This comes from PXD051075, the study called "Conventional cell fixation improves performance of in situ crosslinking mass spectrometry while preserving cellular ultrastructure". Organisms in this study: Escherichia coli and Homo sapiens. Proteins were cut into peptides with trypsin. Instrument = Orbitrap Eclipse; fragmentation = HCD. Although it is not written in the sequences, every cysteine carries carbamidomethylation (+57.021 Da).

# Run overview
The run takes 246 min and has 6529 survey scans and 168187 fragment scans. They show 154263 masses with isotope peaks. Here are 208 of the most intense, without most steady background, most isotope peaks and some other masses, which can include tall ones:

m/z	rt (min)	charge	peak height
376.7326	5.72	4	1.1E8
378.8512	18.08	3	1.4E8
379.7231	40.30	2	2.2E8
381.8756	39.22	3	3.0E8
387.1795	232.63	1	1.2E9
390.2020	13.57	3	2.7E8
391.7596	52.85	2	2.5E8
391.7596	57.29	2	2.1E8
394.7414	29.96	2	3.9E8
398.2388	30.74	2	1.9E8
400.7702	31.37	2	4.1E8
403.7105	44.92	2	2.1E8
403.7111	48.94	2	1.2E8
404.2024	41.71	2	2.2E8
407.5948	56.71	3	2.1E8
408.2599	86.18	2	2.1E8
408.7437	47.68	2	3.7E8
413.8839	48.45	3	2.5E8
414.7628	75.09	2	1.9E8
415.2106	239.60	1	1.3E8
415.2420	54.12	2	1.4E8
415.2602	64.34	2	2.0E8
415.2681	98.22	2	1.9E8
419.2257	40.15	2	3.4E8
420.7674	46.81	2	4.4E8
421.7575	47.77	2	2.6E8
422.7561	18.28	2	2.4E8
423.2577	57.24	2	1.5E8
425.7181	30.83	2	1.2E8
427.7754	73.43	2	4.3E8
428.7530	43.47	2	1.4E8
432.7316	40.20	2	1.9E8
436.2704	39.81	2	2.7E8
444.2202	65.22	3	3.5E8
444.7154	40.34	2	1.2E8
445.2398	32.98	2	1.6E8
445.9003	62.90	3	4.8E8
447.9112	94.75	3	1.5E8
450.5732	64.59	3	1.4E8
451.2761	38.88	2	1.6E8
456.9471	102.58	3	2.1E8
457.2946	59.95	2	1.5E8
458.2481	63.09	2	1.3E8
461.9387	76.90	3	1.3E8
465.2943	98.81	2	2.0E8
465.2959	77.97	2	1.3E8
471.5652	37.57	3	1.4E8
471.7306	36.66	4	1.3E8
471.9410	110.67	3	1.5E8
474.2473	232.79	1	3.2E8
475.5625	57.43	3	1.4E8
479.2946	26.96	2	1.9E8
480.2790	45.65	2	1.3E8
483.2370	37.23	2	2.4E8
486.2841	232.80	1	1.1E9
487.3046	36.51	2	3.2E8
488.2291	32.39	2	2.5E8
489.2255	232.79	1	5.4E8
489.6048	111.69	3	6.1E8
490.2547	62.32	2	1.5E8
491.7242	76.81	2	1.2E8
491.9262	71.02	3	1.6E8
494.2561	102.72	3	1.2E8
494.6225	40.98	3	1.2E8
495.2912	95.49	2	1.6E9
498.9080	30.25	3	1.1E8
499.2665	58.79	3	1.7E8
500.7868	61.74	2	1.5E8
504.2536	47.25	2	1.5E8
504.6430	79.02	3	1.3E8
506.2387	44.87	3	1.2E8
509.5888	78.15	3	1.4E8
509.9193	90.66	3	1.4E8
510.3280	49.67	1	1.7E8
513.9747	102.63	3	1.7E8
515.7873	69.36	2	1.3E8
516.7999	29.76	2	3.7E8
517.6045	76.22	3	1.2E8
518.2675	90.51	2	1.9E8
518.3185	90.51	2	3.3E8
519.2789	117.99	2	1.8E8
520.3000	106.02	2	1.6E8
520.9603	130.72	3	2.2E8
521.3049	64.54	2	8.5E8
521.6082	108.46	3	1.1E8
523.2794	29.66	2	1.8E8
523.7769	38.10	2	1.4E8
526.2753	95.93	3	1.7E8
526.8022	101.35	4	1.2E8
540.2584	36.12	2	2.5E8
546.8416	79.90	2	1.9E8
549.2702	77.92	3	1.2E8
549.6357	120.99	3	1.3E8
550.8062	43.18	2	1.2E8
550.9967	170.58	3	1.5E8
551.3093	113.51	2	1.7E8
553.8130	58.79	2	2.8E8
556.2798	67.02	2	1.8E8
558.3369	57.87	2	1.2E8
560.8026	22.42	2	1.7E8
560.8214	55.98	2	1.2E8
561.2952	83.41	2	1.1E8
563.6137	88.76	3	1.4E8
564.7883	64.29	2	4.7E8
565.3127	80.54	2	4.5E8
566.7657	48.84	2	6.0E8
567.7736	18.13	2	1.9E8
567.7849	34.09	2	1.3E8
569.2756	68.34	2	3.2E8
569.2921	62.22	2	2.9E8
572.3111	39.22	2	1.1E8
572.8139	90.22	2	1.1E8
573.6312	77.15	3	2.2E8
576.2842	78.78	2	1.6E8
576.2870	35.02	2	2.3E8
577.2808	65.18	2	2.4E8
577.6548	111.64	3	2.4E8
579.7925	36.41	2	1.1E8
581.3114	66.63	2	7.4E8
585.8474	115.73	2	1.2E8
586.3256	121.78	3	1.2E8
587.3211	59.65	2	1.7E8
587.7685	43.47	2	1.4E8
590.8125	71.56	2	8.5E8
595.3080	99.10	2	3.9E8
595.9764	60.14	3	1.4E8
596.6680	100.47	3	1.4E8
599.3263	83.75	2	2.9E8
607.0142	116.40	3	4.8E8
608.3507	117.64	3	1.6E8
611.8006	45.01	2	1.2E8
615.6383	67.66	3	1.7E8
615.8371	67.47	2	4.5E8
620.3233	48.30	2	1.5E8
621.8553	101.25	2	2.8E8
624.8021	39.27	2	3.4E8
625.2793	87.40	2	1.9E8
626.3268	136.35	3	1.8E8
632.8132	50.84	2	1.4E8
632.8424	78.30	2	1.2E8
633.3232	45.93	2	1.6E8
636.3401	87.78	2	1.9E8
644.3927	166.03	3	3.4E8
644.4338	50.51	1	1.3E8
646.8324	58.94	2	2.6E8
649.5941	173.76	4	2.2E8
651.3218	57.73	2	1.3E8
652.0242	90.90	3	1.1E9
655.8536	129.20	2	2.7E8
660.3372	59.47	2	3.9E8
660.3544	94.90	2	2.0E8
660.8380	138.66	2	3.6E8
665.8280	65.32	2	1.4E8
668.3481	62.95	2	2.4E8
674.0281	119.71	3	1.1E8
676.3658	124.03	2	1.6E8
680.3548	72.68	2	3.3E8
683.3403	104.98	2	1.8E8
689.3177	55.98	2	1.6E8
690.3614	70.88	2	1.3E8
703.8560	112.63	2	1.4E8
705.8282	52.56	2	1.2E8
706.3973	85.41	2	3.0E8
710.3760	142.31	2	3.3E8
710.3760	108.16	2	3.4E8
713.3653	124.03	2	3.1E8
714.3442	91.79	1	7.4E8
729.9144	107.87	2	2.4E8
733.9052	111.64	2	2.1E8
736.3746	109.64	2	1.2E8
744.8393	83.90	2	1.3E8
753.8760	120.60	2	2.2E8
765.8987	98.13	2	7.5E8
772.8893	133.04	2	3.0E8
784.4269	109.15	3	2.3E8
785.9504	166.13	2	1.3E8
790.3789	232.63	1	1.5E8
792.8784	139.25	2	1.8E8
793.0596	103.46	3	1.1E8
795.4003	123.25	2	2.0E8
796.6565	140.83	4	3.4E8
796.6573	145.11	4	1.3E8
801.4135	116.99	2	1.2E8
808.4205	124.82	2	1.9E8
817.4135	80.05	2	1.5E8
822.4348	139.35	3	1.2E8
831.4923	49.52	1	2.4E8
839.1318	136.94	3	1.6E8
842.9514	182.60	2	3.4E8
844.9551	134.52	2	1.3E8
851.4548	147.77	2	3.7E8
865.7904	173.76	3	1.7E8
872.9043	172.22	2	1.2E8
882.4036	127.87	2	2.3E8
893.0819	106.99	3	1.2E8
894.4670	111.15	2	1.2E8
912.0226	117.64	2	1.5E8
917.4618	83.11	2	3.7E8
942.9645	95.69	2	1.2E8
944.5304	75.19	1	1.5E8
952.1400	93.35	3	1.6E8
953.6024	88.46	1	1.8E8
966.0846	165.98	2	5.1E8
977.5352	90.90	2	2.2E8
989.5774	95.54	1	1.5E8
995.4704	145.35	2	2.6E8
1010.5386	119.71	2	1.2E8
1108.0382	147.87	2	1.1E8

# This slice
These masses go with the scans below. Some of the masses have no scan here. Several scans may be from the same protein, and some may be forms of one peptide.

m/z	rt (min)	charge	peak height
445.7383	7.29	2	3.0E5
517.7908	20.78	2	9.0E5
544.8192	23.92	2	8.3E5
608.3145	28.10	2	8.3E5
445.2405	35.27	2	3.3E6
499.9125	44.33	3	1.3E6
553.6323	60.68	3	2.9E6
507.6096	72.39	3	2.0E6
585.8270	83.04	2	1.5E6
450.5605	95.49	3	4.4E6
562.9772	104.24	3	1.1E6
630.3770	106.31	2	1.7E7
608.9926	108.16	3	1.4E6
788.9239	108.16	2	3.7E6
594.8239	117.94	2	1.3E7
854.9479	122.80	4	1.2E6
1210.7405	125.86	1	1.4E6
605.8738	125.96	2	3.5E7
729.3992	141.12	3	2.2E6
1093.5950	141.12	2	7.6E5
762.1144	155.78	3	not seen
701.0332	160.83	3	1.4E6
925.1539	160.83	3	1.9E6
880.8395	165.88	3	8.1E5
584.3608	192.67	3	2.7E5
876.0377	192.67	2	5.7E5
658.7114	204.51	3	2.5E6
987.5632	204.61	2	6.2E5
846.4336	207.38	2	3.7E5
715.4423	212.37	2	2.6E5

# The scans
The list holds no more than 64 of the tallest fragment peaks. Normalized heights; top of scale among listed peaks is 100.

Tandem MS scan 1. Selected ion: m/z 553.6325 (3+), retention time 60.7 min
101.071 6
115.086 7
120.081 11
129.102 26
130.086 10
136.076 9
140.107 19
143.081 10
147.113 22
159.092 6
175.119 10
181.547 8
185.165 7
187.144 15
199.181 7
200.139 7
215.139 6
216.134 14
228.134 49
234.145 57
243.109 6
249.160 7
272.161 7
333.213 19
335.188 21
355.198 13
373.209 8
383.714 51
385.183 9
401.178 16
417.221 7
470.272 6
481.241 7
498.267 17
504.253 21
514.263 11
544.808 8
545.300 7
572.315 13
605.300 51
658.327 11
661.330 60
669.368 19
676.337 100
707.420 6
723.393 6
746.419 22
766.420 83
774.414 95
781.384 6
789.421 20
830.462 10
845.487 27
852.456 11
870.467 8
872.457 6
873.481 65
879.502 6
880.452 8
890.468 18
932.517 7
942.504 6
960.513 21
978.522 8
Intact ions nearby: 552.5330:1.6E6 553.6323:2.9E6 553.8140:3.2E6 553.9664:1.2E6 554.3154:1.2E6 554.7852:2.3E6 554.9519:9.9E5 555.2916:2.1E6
Annotation:
y6	676.337
y5	605.300
y4	504.253
y7	789.421
y8	890.468
b5	498.267
y10-H2O 2+	572.315
internal-SK(prop)T-H2O	355.198
b8-H2O	852.456
y6-H2O	658.327
y1	175.119
b2	143.081
b4	385.183
b8	870.467
internal-SK(prop)T	373.209
a2	115.086
b5-NH3	481.241
y3	417.221
y8-H2O	872.457
a5	470.272
immonium Q	101.071
Sequence: AAQNISK(prop)TIATSQNR
How sure: 90%

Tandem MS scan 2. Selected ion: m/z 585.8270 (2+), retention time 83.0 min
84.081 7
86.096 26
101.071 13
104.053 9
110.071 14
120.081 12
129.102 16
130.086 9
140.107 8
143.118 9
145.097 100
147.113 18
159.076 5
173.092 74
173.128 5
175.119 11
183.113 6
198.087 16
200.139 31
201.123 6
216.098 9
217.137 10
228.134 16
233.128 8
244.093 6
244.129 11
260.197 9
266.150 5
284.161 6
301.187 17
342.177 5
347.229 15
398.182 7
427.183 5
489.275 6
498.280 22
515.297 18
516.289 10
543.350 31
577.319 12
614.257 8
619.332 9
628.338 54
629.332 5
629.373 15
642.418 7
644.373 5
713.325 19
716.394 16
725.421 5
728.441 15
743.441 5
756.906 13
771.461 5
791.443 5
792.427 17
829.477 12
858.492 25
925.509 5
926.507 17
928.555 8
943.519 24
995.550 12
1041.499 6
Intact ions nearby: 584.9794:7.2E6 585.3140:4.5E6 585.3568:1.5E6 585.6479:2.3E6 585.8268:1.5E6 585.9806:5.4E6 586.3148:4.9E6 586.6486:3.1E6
Annotation:
a2	200.139
immonium L/I	86.096
y7	943.519
b2	228.134
y5	716.394
y6	829.477
prec-NH3 2+	577.319
y1	175.119
b3	342.177
y7-H2O	925.509
Sequence: NLNLEEK(prop)VR
How sure: 60%

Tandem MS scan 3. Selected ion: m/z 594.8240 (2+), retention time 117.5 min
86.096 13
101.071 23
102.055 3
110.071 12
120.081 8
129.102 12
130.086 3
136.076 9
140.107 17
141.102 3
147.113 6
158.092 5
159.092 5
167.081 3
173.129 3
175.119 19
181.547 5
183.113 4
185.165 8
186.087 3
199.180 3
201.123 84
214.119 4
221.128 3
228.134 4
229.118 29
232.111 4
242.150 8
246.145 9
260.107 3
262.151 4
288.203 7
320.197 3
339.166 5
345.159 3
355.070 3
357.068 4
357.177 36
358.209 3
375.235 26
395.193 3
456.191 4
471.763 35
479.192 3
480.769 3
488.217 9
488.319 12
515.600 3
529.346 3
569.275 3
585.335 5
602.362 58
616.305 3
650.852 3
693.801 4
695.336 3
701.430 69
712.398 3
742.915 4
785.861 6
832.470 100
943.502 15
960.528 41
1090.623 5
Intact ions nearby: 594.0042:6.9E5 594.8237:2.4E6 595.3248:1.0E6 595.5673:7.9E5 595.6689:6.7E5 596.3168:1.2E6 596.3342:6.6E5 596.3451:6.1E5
Annotation:
y7	832.470
a2	201.123
y6	701.430
y5	602.362
y8	960.528
b3	357.177
y8-H2O 2+	471.763
b2	229.118
y3	375.235
immonium Q	101.071
y1	175.119
y8-NH3	943.502
immonium L/I	86.096
y4	488.319
b4	488.217
internal-LQ	242.150
y2	288.203
b3-H2O	339.166
y1-NH3	158.092
y5-NH3	585.335
internal-NI	228.134
internal-VN	214.119
internal-QM-CO	232.111
y3-NH3	358.209
internal-QM	260.107
y8 2+	480.769
internal-MVN	345.159
b5-H2O	569.275
Sequence: DLQMVNISLR
How sure: 99%

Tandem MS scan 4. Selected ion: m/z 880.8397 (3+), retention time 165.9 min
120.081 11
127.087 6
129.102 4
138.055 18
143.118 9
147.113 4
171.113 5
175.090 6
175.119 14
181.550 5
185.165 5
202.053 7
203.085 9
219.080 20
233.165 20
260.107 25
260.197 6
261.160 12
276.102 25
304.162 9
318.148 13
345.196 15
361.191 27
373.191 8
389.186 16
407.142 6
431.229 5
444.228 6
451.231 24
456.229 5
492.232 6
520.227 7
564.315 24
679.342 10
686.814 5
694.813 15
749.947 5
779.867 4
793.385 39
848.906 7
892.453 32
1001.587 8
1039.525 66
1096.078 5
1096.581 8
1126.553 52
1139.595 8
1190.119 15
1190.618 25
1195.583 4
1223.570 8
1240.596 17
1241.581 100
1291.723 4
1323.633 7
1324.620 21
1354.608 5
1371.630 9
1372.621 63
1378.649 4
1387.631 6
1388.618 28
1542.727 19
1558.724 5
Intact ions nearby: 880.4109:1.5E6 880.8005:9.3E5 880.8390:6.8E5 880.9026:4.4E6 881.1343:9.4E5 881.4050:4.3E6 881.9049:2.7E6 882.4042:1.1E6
Annotation:
y9-NH3 2+	564.315
immonium F	120.081
a2	185.165
y1-H2O	129.102
y1	147.113
y10	1291.723
Sequence: IVENLGILTGPQLFSLNKEELK(prop)K at M+1
How sure: 10%
Not ruled out: IVENLGILTGPQLFSLNK(prop)EELKK at M+1, 10%; IVENLGILTGPQLFSLNKEELKK(prop) at M+1, 5%

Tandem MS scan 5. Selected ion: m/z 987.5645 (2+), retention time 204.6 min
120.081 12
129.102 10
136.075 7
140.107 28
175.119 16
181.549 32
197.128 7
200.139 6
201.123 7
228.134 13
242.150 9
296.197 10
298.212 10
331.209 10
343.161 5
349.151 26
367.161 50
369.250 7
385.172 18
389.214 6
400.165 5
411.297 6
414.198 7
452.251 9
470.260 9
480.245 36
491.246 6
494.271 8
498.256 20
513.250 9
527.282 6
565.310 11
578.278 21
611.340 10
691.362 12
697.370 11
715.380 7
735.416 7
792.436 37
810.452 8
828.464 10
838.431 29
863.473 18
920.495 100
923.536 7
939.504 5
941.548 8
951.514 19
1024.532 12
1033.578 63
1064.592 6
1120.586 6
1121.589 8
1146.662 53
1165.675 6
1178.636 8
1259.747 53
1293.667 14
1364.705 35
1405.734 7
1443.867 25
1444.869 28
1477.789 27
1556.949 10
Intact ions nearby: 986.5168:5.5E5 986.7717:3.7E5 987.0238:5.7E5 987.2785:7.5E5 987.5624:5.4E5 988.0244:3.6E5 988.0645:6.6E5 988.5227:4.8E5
Annotation:
y10	920.495
y11	1033.578
y12	1146.662
y13	1259.747
y8	792.436
y14 isotope	1444.869
y14	1443.867
y9	863.473
y1	175.119
internal-GAV	228.134
y5	565.310
b7-H2O	697.370
y15	1556.949
y3	331.209
internal-LK(prop)	298.212
b8	828.464
b6-H2O	513.250
internal-LGA	242.150
y4	494.271
b8-H2O	810.452
b9	941.548
b9-H2O	923.536
internal-ALK(prop)	369.250
immonium Y	136.075
b7	715.380
y7	735.416
internal-LK(prop)L	411.297
b5-H2O	400.165
Sequence: GMGTALK(prop)LLLGAGAVAYGVR
How sure: 90%

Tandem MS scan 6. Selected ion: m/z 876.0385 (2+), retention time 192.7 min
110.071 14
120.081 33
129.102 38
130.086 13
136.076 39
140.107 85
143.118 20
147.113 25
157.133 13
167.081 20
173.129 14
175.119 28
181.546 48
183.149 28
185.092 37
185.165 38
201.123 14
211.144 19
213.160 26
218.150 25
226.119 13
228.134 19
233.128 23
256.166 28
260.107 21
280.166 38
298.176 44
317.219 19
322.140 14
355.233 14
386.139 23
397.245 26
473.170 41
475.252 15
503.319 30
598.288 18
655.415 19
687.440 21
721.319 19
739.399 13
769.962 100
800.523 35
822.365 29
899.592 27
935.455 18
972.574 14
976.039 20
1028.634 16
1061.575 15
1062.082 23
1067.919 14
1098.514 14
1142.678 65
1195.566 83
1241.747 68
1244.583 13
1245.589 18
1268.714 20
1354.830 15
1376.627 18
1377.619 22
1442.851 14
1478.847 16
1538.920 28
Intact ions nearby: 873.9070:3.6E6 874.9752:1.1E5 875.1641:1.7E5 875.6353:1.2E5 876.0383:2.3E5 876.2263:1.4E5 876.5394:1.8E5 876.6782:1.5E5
Annotation:
y14 2+	769.962
y11	1241.747
y10	1142.678
internal-LPS	298.176
y1-H2O	129.102
internal-LPS-H2O	280.166
a2	185.165
y7	800.523
y5	503.319
y14	1538.920
y8	899.592
b4	397.245
b2	213.160
y1	147.113
y2	218.150
y6	687.440
y3	317.219
y9	1028.634
y12	1354.830
y2-NH3	201.123
y1-NH3	130.086
Sequence: VLPSIVNEVLK(prop)SVVAK
How sure: 90%

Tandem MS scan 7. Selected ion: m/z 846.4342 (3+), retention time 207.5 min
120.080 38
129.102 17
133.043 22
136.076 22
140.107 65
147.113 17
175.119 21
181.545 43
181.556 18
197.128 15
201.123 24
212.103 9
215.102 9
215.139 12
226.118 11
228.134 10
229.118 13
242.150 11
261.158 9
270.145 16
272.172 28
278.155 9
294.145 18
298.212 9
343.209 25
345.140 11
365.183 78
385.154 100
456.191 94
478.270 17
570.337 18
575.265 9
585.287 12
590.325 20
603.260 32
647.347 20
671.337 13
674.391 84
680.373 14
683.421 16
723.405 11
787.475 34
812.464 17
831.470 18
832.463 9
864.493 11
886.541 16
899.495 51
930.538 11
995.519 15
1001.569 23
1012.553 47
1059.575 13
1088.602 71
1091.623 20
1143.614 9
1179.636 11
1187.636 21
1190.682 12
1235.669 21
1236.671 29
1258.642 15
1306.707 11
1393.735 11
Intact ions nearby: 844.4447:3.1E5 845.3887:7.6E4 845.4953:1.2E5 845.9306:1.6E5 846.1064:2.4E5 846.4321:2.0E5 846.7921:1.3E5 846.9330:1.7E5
Annotation:
a1	133.043
immonium Y	136.076
y1	175.119
y9	1091.623
y5	680.373
y10	1190.682
y7	864.493
y21-H2O 2+	1179.636
Sequence: CVELADLMTQNAVNLAIK(prop)YASR at M+1
How sure: 40%

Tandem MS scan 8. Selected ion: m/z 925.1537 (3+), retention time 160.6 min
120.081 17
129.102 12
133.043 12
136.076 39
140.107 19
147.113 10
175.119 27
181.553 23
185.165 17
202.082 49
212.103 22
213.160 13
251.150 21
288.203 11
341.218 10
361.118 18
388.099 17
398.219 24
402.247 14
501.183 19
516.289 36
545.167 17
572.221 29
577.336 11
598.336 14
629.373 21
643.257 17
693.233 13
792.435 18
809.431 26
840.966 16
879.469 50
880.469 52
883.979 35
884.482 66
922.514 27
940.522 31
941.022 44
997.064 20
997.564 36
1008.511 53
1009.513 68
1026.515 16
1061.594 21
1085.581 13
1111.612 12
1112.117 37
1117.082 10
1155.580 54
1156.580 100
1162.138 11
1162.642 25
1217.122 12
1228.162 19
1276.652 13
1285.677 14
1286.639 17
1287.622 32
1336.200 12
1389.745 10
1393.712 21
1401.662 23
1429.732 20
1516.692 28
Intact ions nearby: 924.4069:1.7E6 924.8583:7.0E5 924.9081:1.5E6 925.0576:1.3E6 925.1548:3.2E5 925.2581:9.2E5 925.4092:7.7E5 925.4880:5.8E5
Annotation:
immonium Y	136.076
a2	185.165
b2	213.160
y1-H2O	129.102
y23 2+	1217.122
y5	577.336
y21 2+	1117.082
b3	341.218
y1	147.113
Sequence: IVQAEGEAEAAK(prop)MLGEALSKNPGYIK
How sure: 30%

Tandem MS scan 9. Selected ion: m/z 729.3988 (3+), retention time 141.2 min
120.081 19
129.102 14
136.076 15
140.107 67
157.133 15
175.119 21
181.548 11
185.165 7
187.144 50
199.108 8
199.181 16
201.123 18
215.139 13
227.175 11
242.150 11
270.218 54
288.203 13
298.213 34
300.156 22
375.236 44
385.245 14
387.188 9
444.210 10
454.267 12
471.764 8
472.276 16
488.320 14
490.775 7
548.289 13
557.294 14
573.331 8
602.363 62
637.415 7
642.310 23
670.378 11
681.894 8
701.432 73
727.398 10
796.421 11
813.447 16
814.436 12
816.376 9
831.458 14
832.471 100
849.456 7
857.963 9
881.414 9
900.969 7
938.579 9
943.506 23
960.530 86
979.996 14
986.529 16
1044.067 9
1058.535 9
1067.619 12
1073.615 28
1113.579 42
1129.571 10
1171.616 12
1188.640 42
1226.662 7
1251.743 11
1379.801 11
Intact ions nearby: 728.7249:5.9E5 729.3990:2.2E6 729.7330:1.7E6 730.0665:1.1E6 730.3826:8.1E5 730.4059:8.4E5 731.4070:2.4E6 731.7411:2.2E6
Annotation:
y7	832.471
y8	960.530
y6	701.432
y5	602.363
a2	270.218
y3	375.236
y10	1188.640
b10	1113.579
b2	298.213
y9	1073.615
y8-NH3	943.506
internal-PTGSK(prop)D	642.310
internal-K(prop)D	300.156
y1	175.119
internal-IS	201.123
b4	472.276
a1	157.133
b10 2+	557.294
y4	488.320
b3	385.245
b10-H2O 2+	548.289
y2	288.203
y10-NH3	1171.616
b8	814.436
b4-H2O	454.267
b6	670.378
internal-LQ	242.150
b8-H2O	796.421
b7	727.398
internal-GSK(prop)D	444.210
internal-SK(prop)D	387.188
y15 2+	857.963
internal-PT	199.108
y8-H2O 2+	471.764
b11	1226.662
b9-H2O 2+	490.775
y15-NH3 2+	849.456
Sequence: (prop)-KISSPTGSK(prop)DLQMVNISLR
How sure: 45%
Not ruled out: K(prop)ISSPTGSK(prop)DLQMVNISLR, 20%

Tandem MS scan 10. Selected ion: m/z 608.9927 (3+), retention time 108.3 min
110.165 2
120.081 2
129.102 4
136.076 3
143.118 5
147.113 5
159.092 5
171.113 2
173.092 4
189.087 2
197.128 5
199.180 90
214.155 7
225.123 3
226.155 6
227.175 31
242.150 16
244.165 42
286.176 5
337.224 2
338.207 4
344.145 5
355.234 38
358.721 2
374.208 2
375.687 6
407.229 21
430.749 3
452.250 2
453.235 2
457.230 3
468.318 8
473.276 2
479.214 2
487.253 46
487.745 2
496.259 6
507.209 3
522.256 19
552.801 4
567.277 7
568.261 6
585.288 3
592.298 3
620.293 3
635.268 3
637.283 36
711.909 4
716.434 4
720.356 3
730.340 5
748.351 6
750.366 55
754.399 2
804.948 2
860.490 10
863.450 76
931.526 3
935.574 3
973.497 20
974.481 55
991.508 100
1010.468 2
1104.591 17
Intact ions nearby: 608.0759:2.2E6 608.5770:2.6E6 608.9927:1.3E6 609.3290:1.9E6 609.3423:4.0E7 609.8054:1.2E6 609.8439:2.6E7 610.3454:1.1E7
Annotation:
y2	244.165
y2-H2O	226.155
immonium W	159.092
y1	147.113
y6	716.434
y1-H2O	129.102
y12 2+	711.909
immonium Y	136.076
y13 2+	804.948
a2	189.087
b8	1010.468
y6 2+	358.721
Sequence: SEWPREPQVPLYVPK
How sure: 90%
Likely interfering peptide: IIQLLDDYPK/2 at m/z 609.34, with b2 227.175, b3 355.234, y3 407.229, b4 468.318, y4 522.256, y5 637.283, y6 750.366, y7 863.450, y8 991.508, y9 1104.591

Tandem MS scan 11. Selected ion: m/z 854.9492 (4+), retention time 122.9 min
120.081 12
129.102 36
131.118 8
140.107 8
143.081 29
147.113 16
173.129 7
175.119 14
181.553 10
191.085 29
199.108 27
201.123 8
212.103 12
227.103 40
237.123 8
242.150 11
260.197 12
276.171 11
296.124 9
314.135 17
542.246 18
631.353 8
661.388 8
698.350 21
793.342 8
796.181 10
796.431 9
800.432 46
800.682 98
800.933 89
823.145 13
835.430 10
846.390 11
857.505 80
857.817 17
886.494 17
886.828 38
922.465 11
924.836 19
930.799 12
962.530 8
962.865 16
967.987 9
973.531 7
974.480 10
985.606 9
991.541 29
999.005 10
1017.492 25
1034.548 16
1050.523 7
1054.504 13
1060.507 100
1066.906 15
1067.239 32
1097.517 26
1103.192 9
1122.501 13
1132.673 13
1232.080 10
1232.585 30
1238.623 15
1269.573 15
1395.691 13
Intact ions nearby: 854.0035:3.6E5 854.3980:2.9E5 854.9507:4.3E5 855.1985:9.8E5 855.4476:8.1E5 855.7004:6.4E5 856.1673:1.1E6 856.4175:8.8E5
Annotation:
y33 4+ isotope	800.682
y33 4+ 2nd isotope	800.933
y9	857.505
y33 4+	800.432
y28 3+ isotope	886.828
y1-H2O	129.102
y33 3+ isotope	1067.239
y31 3+	991.541
a2	191.085
y29 3+	924.836
internal-PESLD	542.246
internal-PES	314.135
y28 3+	886.494
y30 3+ isotope	962.865
y32 3+	1034.548
y1	147.113
y33 3+	1066.906
y11	1132.673
immonium F	120.081
y2	260.197
y10	985.606
internal-PES-H2O	296.124
y7	661.388
y30 3+	962.530
Sequence: SMPESLDSPTSGRPGVTSLTAAAAFKPVGSTGVIK
How sure: 90%

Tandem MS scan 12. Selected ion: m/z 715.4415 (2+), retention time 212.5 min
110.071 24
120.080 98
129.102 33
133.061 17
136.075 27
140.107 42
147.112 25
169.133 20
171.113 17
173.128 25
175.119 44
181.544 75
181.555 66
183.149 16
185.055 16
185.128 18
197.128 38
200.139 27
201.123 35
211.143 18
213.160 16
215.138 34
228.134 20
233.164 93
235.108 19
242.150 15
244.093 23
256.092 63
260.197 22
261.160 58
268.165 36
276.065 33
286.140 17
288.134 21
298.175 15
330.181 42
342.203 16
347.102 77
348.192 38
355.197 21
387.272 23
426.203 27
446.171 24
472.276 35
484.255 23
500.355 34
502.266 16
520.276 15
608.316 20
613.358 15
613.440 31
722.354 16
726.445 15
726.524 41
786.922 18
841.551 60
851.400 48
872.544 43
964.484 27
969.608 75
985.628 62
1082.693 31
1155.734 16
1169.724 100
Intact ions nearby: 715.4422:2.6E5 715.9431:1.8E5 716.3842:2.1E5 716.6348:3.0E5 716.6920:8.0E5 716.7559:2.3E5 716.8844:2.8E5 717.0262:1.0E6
Annotation:
y10	1169.724
immonium F	120.080
a2	233.164
y8	969.608
y7	841.551
b2	261.160
y1	175.119
b3-H2O	330.181
y6	726.524
b3	348.192
y4	500.355
y9	1082.693
y5	613.440
y3	387.272
internal-DLL	342.203
Sequence: LFSLQDLLLLVR
How sure: 99%
Likely interfering peptide: DCAVLSAIIDLIK/2 at m/z 715.90, with y1 147.112, y2 260.197, b2 276.065, b3 347.102, b4 446.171, y8 872.544, y9 985.628, y11 1155.734

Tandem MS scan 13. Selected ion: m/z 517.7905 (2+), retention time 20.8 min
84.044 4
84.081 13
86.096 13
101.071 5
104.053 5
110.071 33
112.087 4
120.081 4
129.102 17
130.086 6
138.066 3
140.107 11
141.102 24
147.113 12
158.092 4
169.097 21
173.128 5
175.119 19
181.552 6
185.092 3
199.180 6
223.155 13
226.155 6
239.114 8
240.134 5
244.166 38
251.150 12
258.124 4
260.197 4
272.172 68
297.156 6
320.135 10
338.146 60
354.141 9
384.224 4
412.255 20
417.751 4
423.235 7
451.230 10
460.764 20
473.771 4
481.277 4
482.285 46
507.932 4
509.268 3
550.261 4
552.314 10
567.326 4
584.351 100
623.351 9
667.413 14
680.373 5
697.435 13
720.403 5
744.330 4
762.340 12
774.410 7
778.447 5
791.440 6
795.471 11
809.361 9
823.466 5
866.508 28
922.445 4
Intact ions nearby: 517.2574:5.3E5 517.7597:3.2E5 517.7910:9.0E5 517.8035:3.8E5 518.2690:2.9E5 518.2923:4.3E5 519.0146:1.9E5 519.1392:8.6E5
Annotation:
y5	584.351
b3	338.146
immonium H	110.071
y1	175.119
immonium L/I	86.096
y6	697.435
b3-H2O	320.135
b4	451.230
a4	423.235
immonium R-NH3	112.087
y5-NH3	567.326
y7 2+	417.751
immonium E-H2O	84.044
y1-NH3	158.092
Sequence: AEHIPAGK(prop)R
How sure: 90%

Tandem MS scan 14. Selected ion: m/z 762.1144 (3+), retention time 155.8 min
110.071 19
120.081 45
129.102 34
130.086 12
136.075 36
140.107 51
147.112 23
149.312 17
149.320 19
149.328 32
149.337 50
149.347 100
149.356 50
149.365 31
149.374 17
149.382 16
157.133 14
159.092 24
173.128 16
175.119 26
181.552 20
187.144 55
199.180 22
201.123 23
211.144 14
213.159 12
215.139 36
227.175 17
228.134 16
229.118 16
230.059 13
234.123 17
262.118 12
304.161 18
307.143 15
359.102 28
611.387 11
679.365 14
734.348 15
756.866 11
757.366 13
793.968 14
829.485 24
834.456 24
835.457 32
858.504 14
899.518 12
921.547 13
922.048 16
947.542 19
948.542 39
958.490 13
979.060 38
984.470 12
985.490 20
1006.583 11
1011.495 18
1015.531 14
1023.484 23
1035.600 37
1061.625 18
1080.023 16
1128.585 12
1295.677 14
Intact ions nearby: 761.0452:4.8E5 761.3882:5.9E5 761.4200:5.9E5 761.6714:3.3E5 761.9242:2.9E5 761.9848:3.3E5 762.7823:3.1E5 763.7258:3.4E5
Annotation:
a2	187.144
y16 2+	979.060
y17 2+	1035.600
b2	215.139
immonium Y	136.075
y1-H2O	129.102
b14-NH3 2+	834.456
y14 2+	829.485
y1	147.112
y15 2+ isotope	922.048
y3 2+	173.128
y13 2+	793.968
y15 2+	921.547
y1-NH3	130.086
Sequence: TLLDK(prop)ALTQRPDYIK(prop)AVVK
How sure: 40%

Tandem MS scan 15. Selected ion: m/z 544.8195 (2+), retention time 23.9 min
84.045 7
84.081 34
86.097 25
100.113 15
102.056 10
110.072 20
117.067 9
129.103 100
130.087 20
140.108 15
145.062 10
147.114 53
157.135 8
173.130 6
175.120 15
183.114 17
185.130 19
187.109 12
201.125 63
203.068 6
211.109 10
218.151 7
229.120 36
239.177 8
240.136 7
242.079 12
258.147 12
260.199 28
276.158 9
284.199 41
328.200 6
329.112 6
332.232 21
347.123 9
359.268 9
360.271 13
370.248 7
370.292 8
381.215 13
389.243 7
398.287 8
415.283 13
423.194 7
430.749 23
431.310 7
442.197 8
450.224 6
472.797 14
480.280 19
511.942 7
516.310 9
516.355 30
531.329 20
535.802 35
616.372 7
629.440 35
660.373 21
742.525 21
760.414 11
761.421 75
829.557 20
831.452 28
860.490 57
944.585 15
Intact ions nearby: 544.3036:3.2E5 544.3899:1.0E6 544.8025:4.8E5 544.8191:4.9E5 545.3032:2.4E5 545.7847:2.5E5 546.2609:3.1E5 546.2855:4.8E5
Annotation:
y1-H2O	129.103
y1	147.114
y5	629.440
immonium K-NH3	84.081
y4	516.355
immonium L/I	86.097
y3	332.232
y6	742.525
y1-NH3	130.087
y7	829.557
y8	944.585
y8 2+	472.797
y7 2+	415.283
b3-H2O	242.079
b2	145.062
b4	347.123
a2	117.067
y9 2+	516.310
b5-H2O	442.197
internal-K(prop)GK	370.248
b4-H2O	329.112
Sequence: GSDSLIK(prop)GKK
How sure: 80%
Not ruled out: GSDSLIKGK(prop)K, 5%

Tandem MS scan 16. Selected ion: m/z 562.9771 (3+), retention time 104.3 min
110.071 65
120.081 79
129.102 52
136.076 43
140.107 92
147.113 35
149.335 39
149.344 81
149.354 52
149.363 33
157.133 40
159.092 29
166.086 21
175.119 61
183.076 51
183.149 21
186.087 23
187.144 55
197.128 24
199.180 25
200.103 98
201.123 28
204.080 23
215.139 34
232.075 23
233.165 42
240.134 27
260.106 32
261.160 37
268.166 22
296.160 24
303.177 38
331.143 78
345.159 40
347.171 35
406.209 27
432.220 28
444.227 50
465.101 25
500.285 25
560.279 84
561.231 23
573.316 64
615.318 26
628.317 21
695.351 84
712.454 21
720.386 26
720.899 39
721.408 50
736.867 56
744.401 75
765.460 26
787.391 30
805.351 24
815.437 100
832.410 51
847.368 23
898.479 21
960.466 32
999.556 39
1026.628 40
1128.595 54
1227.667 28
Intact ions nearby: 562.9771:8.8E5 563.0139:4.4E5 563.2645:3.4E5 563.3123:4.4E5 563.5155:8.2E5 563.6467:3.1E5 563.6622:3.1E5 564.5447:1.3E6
Annotation:
y6	815.437
b2	200.103
y4	560.279
immonium F	120.081
y5	744.401
y1	175.119
y8	1128.595
b2-NH3	183.076
y7	999.556
y2	303.177
b3	347.171
y9	1227.667
y3	432.220
y7 2+	500.285
Sequence: AQFLVEK(prop)AK(prop)QEQR
How sure: 90%

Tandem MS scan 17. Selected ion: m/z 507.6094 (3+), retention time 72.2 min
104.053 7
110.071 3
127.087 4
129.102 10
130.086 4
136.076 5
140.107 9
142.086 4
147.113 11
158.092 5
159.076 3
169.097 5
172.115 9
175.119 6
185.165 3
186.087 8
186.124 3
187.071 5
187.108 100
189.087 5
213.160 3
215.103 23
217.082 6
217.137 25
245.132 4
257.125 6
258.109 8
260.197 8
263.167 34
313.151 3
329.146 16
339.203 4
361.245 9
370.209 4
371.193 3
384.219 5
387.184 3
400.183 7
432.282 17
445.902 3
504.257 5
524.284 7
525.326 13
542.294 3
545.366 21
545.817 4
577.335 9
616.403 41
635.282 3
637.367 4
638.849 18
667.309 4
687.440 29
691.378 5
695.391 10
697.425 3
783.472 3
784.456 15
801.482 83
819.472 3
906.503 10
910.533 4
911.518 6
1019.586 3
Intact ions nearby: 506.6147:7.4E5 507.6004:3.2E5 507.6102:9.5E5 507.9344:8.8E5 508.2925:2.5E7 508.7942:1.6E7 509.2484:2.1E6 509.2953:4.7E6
Annotation:
a2	217.137
y12 2+	638.849
y1	147.113
y1-H2O	129.102
y8	906.503
y13 2+	695.391
y5	577.335
y2	260.197
immonium M	104.053
immonium Y	136.076
y6	691.378
y10 2+	545.817
y1-NH3	130.086
b2	245.132
y9	1019.586
y7	819.472
Sequence: MLGEALSKNPGYIK
How sure: 99%

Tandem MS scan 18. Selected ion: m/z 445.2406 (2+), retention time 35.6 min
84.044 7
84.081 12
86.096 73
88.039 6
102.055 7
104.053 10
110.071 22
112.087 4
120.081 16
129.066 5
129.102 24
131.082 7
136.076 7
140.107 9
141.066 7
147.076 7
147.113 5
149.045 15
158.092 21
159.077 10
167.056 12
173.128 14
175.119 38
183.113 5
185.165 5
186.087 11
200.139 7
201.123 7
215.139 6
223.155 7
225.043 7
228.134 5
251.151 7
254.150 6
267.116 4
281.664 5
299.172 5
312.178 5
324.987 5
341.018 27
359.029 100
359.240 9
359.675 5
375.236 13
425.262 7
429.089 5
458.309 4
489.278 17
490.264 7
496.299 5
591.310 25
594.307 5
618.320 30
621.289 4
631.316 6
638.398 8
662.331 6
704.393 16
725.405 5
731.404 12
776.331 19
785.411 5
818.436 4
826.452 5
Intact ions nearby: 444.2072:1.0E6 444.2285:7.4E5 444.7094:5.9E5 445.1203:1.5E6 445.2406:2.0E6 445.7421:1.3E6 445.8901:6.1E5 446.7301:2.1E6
Annotation:
immonium L/I	86.096
y1	175.119
y5	618.320
y1-NH3	158.092
y4	489.278
y3	375.236
y6	731.404
b2	159.077
immonium E-H2O	84.044
a2	131.082
immonium E	102.055
b2-H2O	141.066
b3-H2O	254.150
immonium R-NH3	112.087
y7	818.436
Sequence: ASLENSLR
How sure: 90%

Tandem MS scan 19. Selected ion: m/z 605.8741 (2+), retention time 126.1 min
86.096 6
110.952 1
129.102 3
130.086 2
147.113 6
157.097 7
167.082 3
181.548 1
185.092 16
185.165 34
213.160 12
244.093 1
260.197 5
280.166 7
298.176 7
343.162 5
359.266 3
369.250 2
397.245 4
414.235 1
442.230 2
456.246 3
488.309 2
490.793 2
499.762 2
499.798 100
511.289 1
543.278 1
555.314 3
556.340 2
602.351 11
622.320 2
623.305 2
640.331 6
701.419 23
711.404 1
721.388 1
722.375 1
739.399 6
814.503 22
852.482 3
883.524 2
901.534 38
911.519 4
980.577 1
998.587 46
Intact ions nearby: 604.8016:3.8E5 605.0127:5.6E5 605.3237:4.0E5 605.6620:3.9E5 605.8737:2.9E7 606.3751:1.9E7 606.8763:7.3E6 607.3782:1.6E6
Compared with scan 6, this peptide measures about 540.33 Da lighter. The peaks in common include that scan's b2, b4 and y1. Moved by the same mass: scan 6's y7 to 260.197 (y2 here), y8 to 359.266 (y3 here), y9 to 488.309 (y4 here), y10 to 602.351 (y5 here), y11 to 701.419 (y6 here).
Annotation:
y9 2+	499.798
y9	998.587
y8	901.534
a2	185.165
y6	701.419
y7	814.503
internal-PS	185.092
b2	213.160
y5	602.351
internal-PS-CO	157.097
internal-LPS	298.176
internal-LPS-H2O	280.166
immonium L/I	86.096
internal-PSIVNE	640.331
y1	147.113
y2	260.197
internal-VNE	343.162
b4	397.245
internal-PS-H2O	167.082
y3	359.266
internal-IVNE	456.246
b8	852.482
y1-H2O	129.102
a4	369.250
internal-VNEV	442.230
y10 2+	556.340
y9-H2O 2+	490.793
y4	488.309
y1-NH3	130.086
y8-H2O	883.524
internal-NE	244.093
y9-H2O	980.577
internal-PSIVN	511.289
internal-SIVN	414.235
Sequence: VLPSIVNEVLK
How sure: 99%

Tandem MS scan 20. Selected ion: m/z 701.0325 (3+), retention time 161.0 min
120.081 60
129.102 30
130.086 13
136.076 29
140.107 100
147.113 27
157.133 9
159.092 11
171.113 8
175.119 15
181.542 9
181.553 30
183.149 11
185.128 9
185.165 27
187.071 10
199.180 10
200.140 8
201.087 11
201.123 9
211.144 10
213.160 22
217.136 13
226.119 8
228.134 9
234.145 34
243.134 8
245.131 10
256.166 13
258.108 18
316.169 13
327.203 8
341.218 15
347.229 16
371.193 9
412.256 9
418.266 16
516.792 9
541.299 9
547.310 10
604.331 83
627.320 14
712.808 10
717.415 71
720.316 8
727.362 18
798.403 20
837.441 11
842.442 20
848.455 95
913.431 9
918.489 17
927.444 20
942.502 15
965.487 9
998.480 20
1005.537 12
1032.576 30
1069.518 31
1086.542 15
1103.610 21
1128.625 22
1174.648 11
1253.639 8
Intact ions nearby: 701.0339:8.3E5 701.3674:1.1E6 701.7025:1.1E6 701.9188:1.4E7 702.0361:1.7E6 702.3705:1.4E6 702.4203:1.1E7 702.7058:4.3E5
Annotation:
y8	848.455
y6	604.331
y7	717.415
y2	234.145
b11	1069.518
y9	1032.576
y1-H2O	129.102
a2	185.165
y1	147.113
b2	213.160
y10	1103.610
b9	927.444
b8	798.403
b10	998.480
internal-AEG	258.108
b7	727.362
y3	347.229
y4	418.266
b3	341.218
b12 2+	627.320
internal-K(prop)M	316.169
internal-ML-CO	217.136
internal-AK(prop)	256.166
y1-NH3	130.086
y11	1174.648
internal-AE	201.087
internal-EG	187.071
internal-ML	245.131
y5	547.310
b5	541.299
y9 2+	516.792
y4-NH3 2+	201.123
internal-LGEA	371.193
internal-AL-CO	157.133
internal-AL	185.128
b4	412.256
internal-VQ	228.134
internal-AAK(prop)	327.203
internal-VQ-CO	200.140
b12	1253.639
internal-LG	171.113
Sequence: IVQAEGEAEAAK(prop)MLGEALSK
How sure: 90%

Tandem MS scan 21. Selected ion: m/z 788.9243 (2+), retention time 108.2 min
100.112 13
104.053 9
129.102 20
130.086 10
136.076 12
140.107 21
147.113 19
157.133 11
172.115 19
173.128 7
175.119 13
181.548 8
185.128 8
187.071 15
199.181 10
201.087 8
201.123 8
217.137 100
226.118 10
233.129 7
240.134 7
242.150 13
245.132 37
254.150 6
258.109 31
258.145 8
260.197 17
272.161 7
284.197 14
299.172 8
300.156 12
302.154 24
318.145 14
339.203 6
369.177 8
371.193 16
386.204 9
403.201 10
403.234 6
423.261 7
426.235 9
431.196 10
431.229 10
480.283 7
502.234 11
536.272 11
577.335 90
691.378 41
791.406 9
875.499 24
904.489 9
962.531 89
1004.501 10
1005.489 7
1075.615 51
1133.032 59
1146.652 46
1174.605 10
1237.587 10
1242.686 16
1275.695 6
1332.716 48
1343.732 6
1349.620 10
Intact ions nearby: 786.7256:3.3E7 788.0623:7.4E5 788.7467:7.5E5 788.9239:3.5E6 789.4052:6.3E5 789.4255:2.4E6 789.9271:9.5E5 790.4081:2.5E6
Compared with scan 17, this peptide measures about 56.03 Da heavier. Shared peaks include scan 17's b2, y1, y2, y5 and y6. Shifted by that mass: scan 17's y7 to 875.499, y8 to 962.531, y9 to 1075.615.
Annotation:
a2	217.137
y5	577.335
y8	962.531
y9	1075.615
y12	1332.716
y10	1146.652
y6	691.378
b2	245.132
internal-GEA	258.109
y7	875.499
b3	302.154
y1-H2O	129.102
y1	147.113
y2	260.197
internal-LGEA	371.193
internal-GE	187.071
internal-PGY	318.145
internal-LGE	300.156
immonium Y	136.076
internal-AL-CO	157.133
b5	502.234
b4	431.196
a4	403.201
internal-PGYI	431.229
y1-NH3	130.086
internal-SK(prop)N	386.204
immonium M	104.053
internal-EA	201.087
internal-AL	185.128
internal-K(prop)N	299.172
internal-LS	201.123
internal-SK(prop)	272.161
y4	480.283
y3	423.261
internal-LS-CO	173.128
internal-SK(prop)-H2O	254.150
y11	1275.695
Sequence: MLGEALSK(prop)NPGYIK
How sure: 90%

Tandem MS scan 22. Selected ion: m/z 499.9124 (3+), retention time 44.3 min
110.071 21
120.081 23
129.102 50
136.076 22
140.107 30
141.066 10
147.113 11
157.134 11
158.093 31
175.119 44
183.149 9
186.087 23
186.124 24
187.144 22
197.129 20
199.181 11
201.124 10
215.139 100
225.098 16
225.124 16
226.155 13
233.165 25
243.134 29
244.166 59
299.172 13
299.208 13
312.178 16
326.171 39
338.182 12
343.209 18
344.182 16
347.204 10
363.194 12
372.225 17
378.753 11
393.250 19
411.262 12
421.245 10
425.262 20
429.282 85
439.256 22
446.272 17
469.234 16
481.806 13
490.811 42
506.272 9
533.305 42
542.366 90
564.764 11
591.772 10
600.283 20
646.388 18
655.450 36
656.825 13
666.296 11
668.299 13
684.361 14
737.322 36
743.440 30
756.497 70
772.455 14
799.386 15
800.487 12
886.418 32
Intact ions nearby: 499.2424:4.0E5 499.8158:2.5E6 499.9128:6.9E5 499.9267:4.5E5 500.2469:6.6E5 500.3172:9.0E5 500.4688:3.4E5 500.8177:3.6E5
Annotation:
y1	175.119
y7	886.418
a2	158.093
b2	186.087
immonium H	110.071
y3	425.262
y10 2+	600.283
y2	312.178
y6	799.386
y5	684.361
b3	299.172
y11 2+	656.825
y9 2+	564.764
y10-NH3 2+	591.772
Sequence: NALANQSDCVLHR
How sure: 99%
Likely interfering peptide: ELTLLGKPK/2 at m/z 499.82, with y1 147.113, b2 243.134, y2 244.166, b3 344.182, y4 429.282, y5 542.366, y6 655.450, y7 756.497

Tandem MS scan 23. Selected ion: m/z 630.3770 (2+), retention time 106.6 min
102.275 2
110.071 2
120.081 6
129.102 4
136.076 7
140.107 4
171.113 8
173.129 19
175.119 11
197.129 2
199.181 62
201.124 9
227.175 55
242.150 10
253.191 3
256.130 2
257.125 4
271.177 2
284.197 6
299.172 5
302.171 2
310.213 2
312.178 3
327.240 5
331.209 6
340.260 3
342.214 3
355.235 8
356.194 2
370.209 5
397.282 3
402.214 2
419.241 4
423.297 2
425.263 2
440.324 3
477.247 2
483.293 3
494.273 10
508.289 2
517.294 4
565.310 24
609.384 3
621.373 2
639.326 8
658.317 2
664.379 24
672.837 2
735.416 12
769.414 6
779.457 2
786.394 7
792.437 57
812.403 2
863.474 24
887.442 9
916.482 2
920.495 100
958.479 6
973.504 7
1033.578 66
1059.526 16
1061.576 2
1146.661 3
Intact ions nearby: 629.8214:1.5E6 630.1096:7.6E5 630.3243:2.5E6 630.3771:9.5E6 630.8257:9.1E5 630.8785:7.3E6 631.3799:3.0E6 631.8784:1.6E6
Compared with scan 5, this peptide measures about 714.38 Da lighter. Recurring here: that scan's y4, y5, y7, y8, y9, y10, y11 and y12. Shifted by that mass: that scan's b9 to 227.175 (b2 here).
Annotation:
y10	920.495
y11	1033.578
a2	199.181
y8	792.437
b2	227.175
y9	863.474
y5	565.310
y6	664.379
y7	735.416
y1	175.119
internal-LGA	242.150
y4	494.273
internal-LLGA	355.235
internal-LG	171.113
immonium Y	136.076
y3	331.209
internal-LLG	284.197
internal-LGAG	299.172
internal-GAGA	257.125
y11 2+	517.294
b3	340.260
b4	397.282
y12	1146.661
prec-H2O 2+	621.373
y4-NH3	477.247
Sequence: LLLGAGAVAYGVR
How sure: 99%
Likely interfering peptide: TVTATFGYPFR/2 at m/z 630.32, with b2 201.124, b3 302.171, y3 419.241, y5 639.326, y6 786.394, y7 887.442, y8 958.479, y9 1059.526

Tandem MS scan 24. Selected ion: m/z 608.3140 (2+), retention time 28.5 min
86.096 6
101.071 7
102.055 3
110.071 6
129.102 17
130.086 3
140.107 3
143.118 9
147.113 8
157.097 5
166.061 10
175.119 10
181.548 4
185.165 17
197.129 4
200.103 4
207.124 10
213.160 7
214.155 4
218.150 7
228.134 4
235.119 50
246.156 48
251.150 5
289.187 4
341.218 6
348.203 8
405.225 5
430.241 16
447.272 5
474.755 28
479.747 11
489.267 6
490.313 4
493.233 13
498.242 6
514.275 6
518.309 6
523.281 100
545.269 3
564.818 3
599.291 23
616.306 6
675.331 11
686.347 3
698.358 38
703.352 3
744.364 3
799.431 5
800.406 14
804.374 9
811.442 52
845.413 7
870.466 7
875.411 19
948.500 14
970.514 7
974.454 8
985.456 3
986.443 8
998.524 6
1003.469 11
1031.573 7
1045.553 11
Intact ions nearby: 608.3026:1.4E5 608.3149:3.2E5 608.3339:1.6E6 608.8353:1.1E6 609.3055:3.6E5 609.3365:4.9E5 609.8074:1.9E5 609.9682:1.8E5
Compared with scan 20, this peptide measures about 885.46 Da lighter. Recurring here: scan 20's b2, b3 and y1. Moved by the same mass: that scan's y10 to 218.150 (y2 here), y11 to 289.187 (y3 here).
Annotation:
y9	875.411
a2	185.165
y1-H2O	129.102
y10-H2O 2+	493.233
y10	1003.469
y7	675.331
y8	804.374
y10-NH3	986.443
y1	147.113
b2	213.160
immonium Q	101.071
y2	218.150
immonium L/I	86.096
y5	489.267
b3	341.218
y3	289.187
y1-NH3	130.086
immonium E	102.055
y10-H2O	985.456
Sequence: IVQAEGEAEAAK
How sure: 99%
Likely interfering peptide: GIPHLVTHDAR/2 at m/z 608.33, with y1 175.119, y2 246.156, b4 405.225, y4 498.242, b5 518.309, y5 599.291, y6 698.358, y7 811.442, y8 948.500, b9 970.514, y9 1045.553

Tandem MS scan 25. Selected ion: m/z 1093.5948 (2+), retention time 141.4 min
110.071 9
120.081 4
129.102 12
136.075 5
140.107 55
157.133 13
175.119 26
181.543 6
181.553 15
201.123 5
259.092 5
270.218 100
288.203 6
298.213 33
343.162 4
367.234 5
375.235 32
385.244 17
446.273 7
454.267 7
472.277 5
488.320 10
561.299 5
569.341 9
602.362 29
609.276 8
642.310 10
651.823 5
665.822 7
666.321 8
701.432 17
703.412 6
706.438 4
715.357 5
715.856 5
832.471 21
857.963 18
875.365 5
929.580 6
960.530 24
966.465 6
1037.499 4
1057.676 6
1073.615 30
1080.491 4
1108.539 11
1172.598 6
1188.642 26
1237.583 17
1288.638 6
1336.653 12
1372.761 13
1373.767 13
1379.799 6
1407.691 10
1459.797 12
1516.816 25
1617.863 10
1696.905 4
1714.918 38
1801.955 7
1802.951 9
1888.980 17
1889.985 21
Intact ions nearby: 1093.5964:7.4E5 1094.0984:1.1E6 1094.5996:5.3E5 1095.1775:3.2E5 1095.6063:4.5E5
Relative to scan 3, this peptide measures about 997.54 Da heavier. The peaks in common include scan 3's y1, y2, y3, y4, y5, y6, y7 and y8.
Annotation:
a2	270.218
y15	1714.918
b2	298.213
y3	375.235
y9	1073.615
y5	602.362
y10	1188.642
y1	175.119
y13	1516.816
y8	960.530
y17 isotope	1889.985
y7	832.471
y15 2+	857.963
b3	385.244
y17	1888.980
y6	701.432
y11 isotope	1373.767
a1	157.133
y11	1372.761
y12	1459.797
internal-PTGSK(prop)D	642.310
y4	488.320
y14	1617.863
y16 isotope	1802.951
y16	1801.955
b4-H2O	454.267
y2	288.203
b3-H2O	367.234
b4	472.277
internal-IS	201.123
y15-H2O	1696.905
internal-SPTG	343.162
Sequence: K(prop)ISSPTGSK(prop)DLQMVNISLR
How sure: 85%

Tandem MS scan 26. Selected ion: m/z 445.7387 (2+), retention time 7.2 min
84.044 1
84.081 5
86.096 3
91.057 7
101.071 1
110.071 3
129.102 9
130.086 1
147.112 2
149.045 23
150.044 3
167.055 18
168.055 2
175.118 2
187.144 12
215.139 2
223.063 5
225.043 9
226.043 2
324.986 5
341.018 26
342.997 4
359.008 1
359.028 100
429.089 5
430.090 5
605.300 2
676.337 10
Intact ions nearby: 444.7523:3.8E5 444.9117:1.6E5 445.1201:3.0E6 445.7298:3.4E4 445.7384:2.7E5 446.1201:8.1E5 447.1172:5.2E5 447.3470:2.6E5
Compared with scan 1, this peptide measures about 768.41 Da lighter. The peaks in common include that scan's y1, y5 and y6.
Annotation:
a2	187.144
y6	676.337
immonium L/I	86.096
b2	215.139
y1	175.118
y5	605.300
immonium Q	101.071
immonium Q-NH3	84.044
Sequence: TIATSQNR
How sure: 90%

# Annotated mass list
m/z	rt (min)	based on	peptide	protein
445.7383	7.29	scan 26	TIATSQNR	PHB2
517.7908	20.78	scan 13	AEHIPAGK(prop)R	PDLIM5
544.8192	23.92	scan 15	GSDSLIK(prop)GKK (site uncertain)	PHB2
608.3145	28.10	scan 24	IVQAEGEAEAAK	PHB2
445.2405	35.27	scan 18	ASLENSLR	KRT18 (or a close relative)
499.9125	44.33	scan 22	NALANQSDCVLHR	ANAPC7
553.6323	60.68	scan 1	AAQNISK(prop)TIATSQNR	PHB2
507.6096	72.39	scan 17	MLGEALSKNPGYIK	PHB2
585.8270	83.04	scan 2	NLNLEEK(prop)VR (uncertain)	DCTN1, if the peptide is right
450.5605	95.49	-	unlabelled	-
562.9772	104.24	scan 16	AQFLVEK(prop)AK(prop)QEQR	PHB2
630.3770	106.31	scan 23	LLLGAGAVAYGVR	PHB2
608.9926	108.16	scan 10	SEWPREPQVPLYVPK	EPS8L2
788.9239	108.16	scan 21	MLGEALSK(prop)NPGYIK	PHB2
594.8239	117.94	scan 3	DLQMVNISLR	PHB2
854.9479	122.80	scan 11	SMPESLDSPTSGRPGVTSLTAAAAFKPVGSTGVIK	PDLIM5
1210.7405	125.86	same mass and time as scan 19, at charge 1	VLPSIVNEVLK	PHB2
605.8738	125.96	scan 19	VLPSIVNEVLK	PHB2
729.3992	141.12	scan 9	(prop)-KISSPTGSK(prop)DLQMVNISLR (only a guess)	PHB2, if the peptide is right
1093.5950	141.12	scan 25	K(prop)ISSPTGSK(prop)DLQMVNISLR	PHB2
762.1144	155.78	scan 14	TLLDK(prop)ALTQRPDYIK(prop)AVVK (only a guess)	ANAPC7, if the peptide is right
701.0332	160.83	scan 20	IVQAEGEAEAAK(prop)MLGEALSK	PHB2
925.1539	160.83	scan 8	IVQAEGEAEAAK(prop)MLGEALSKNPGYIK (only a guess)	PHB2, if the peptide is right
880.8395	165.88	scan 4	IVENLGILTGPQLFSLNKEELK(prop)K at M+1 (only a guess)	EPS8L2, if the peptide is right
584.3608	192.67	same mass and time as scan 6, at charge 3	VLPSIVNEVLK(prop)SVVAK	PHB2
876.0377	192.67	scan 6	VLPSIVNEVLK(prop)SVVAK	PHB2
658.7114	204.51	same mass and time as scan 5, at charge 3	GMGTALK(prop)LLLGAGAVAYGVR	PHB2
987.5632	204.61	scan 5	GMGTALK(prop)LLLGAGAVAYGVR	PHB2
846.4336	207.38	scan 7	CVELADLMTQNAVNLAIK(prop)YASR at M+1 (only a guess)	WDHD1, if the peptide is right
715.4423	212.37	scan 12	LFSLQDLLLLVR	ICE2

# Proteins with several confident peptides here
- Scans 1, 3, 5, 6, 15, 16, 17, 19, 20, 21, 23, 24, 25 and 26: 13 peptides of Prohibitin-2 (PHB2, Q99623). These scans cover residues 18-37, 89-107, 132-147, 210-222, 225-250, 256-270 and 290-299 of its 299 residues. Scans 8 and 9 may belong here too.
- Scans 11 and 13: 2 peptides of PDZ and LIM domain protein 5 (PDLIM5, Q96HC4). These scans cover residues 325-359 and 408-416 of its 596 residues.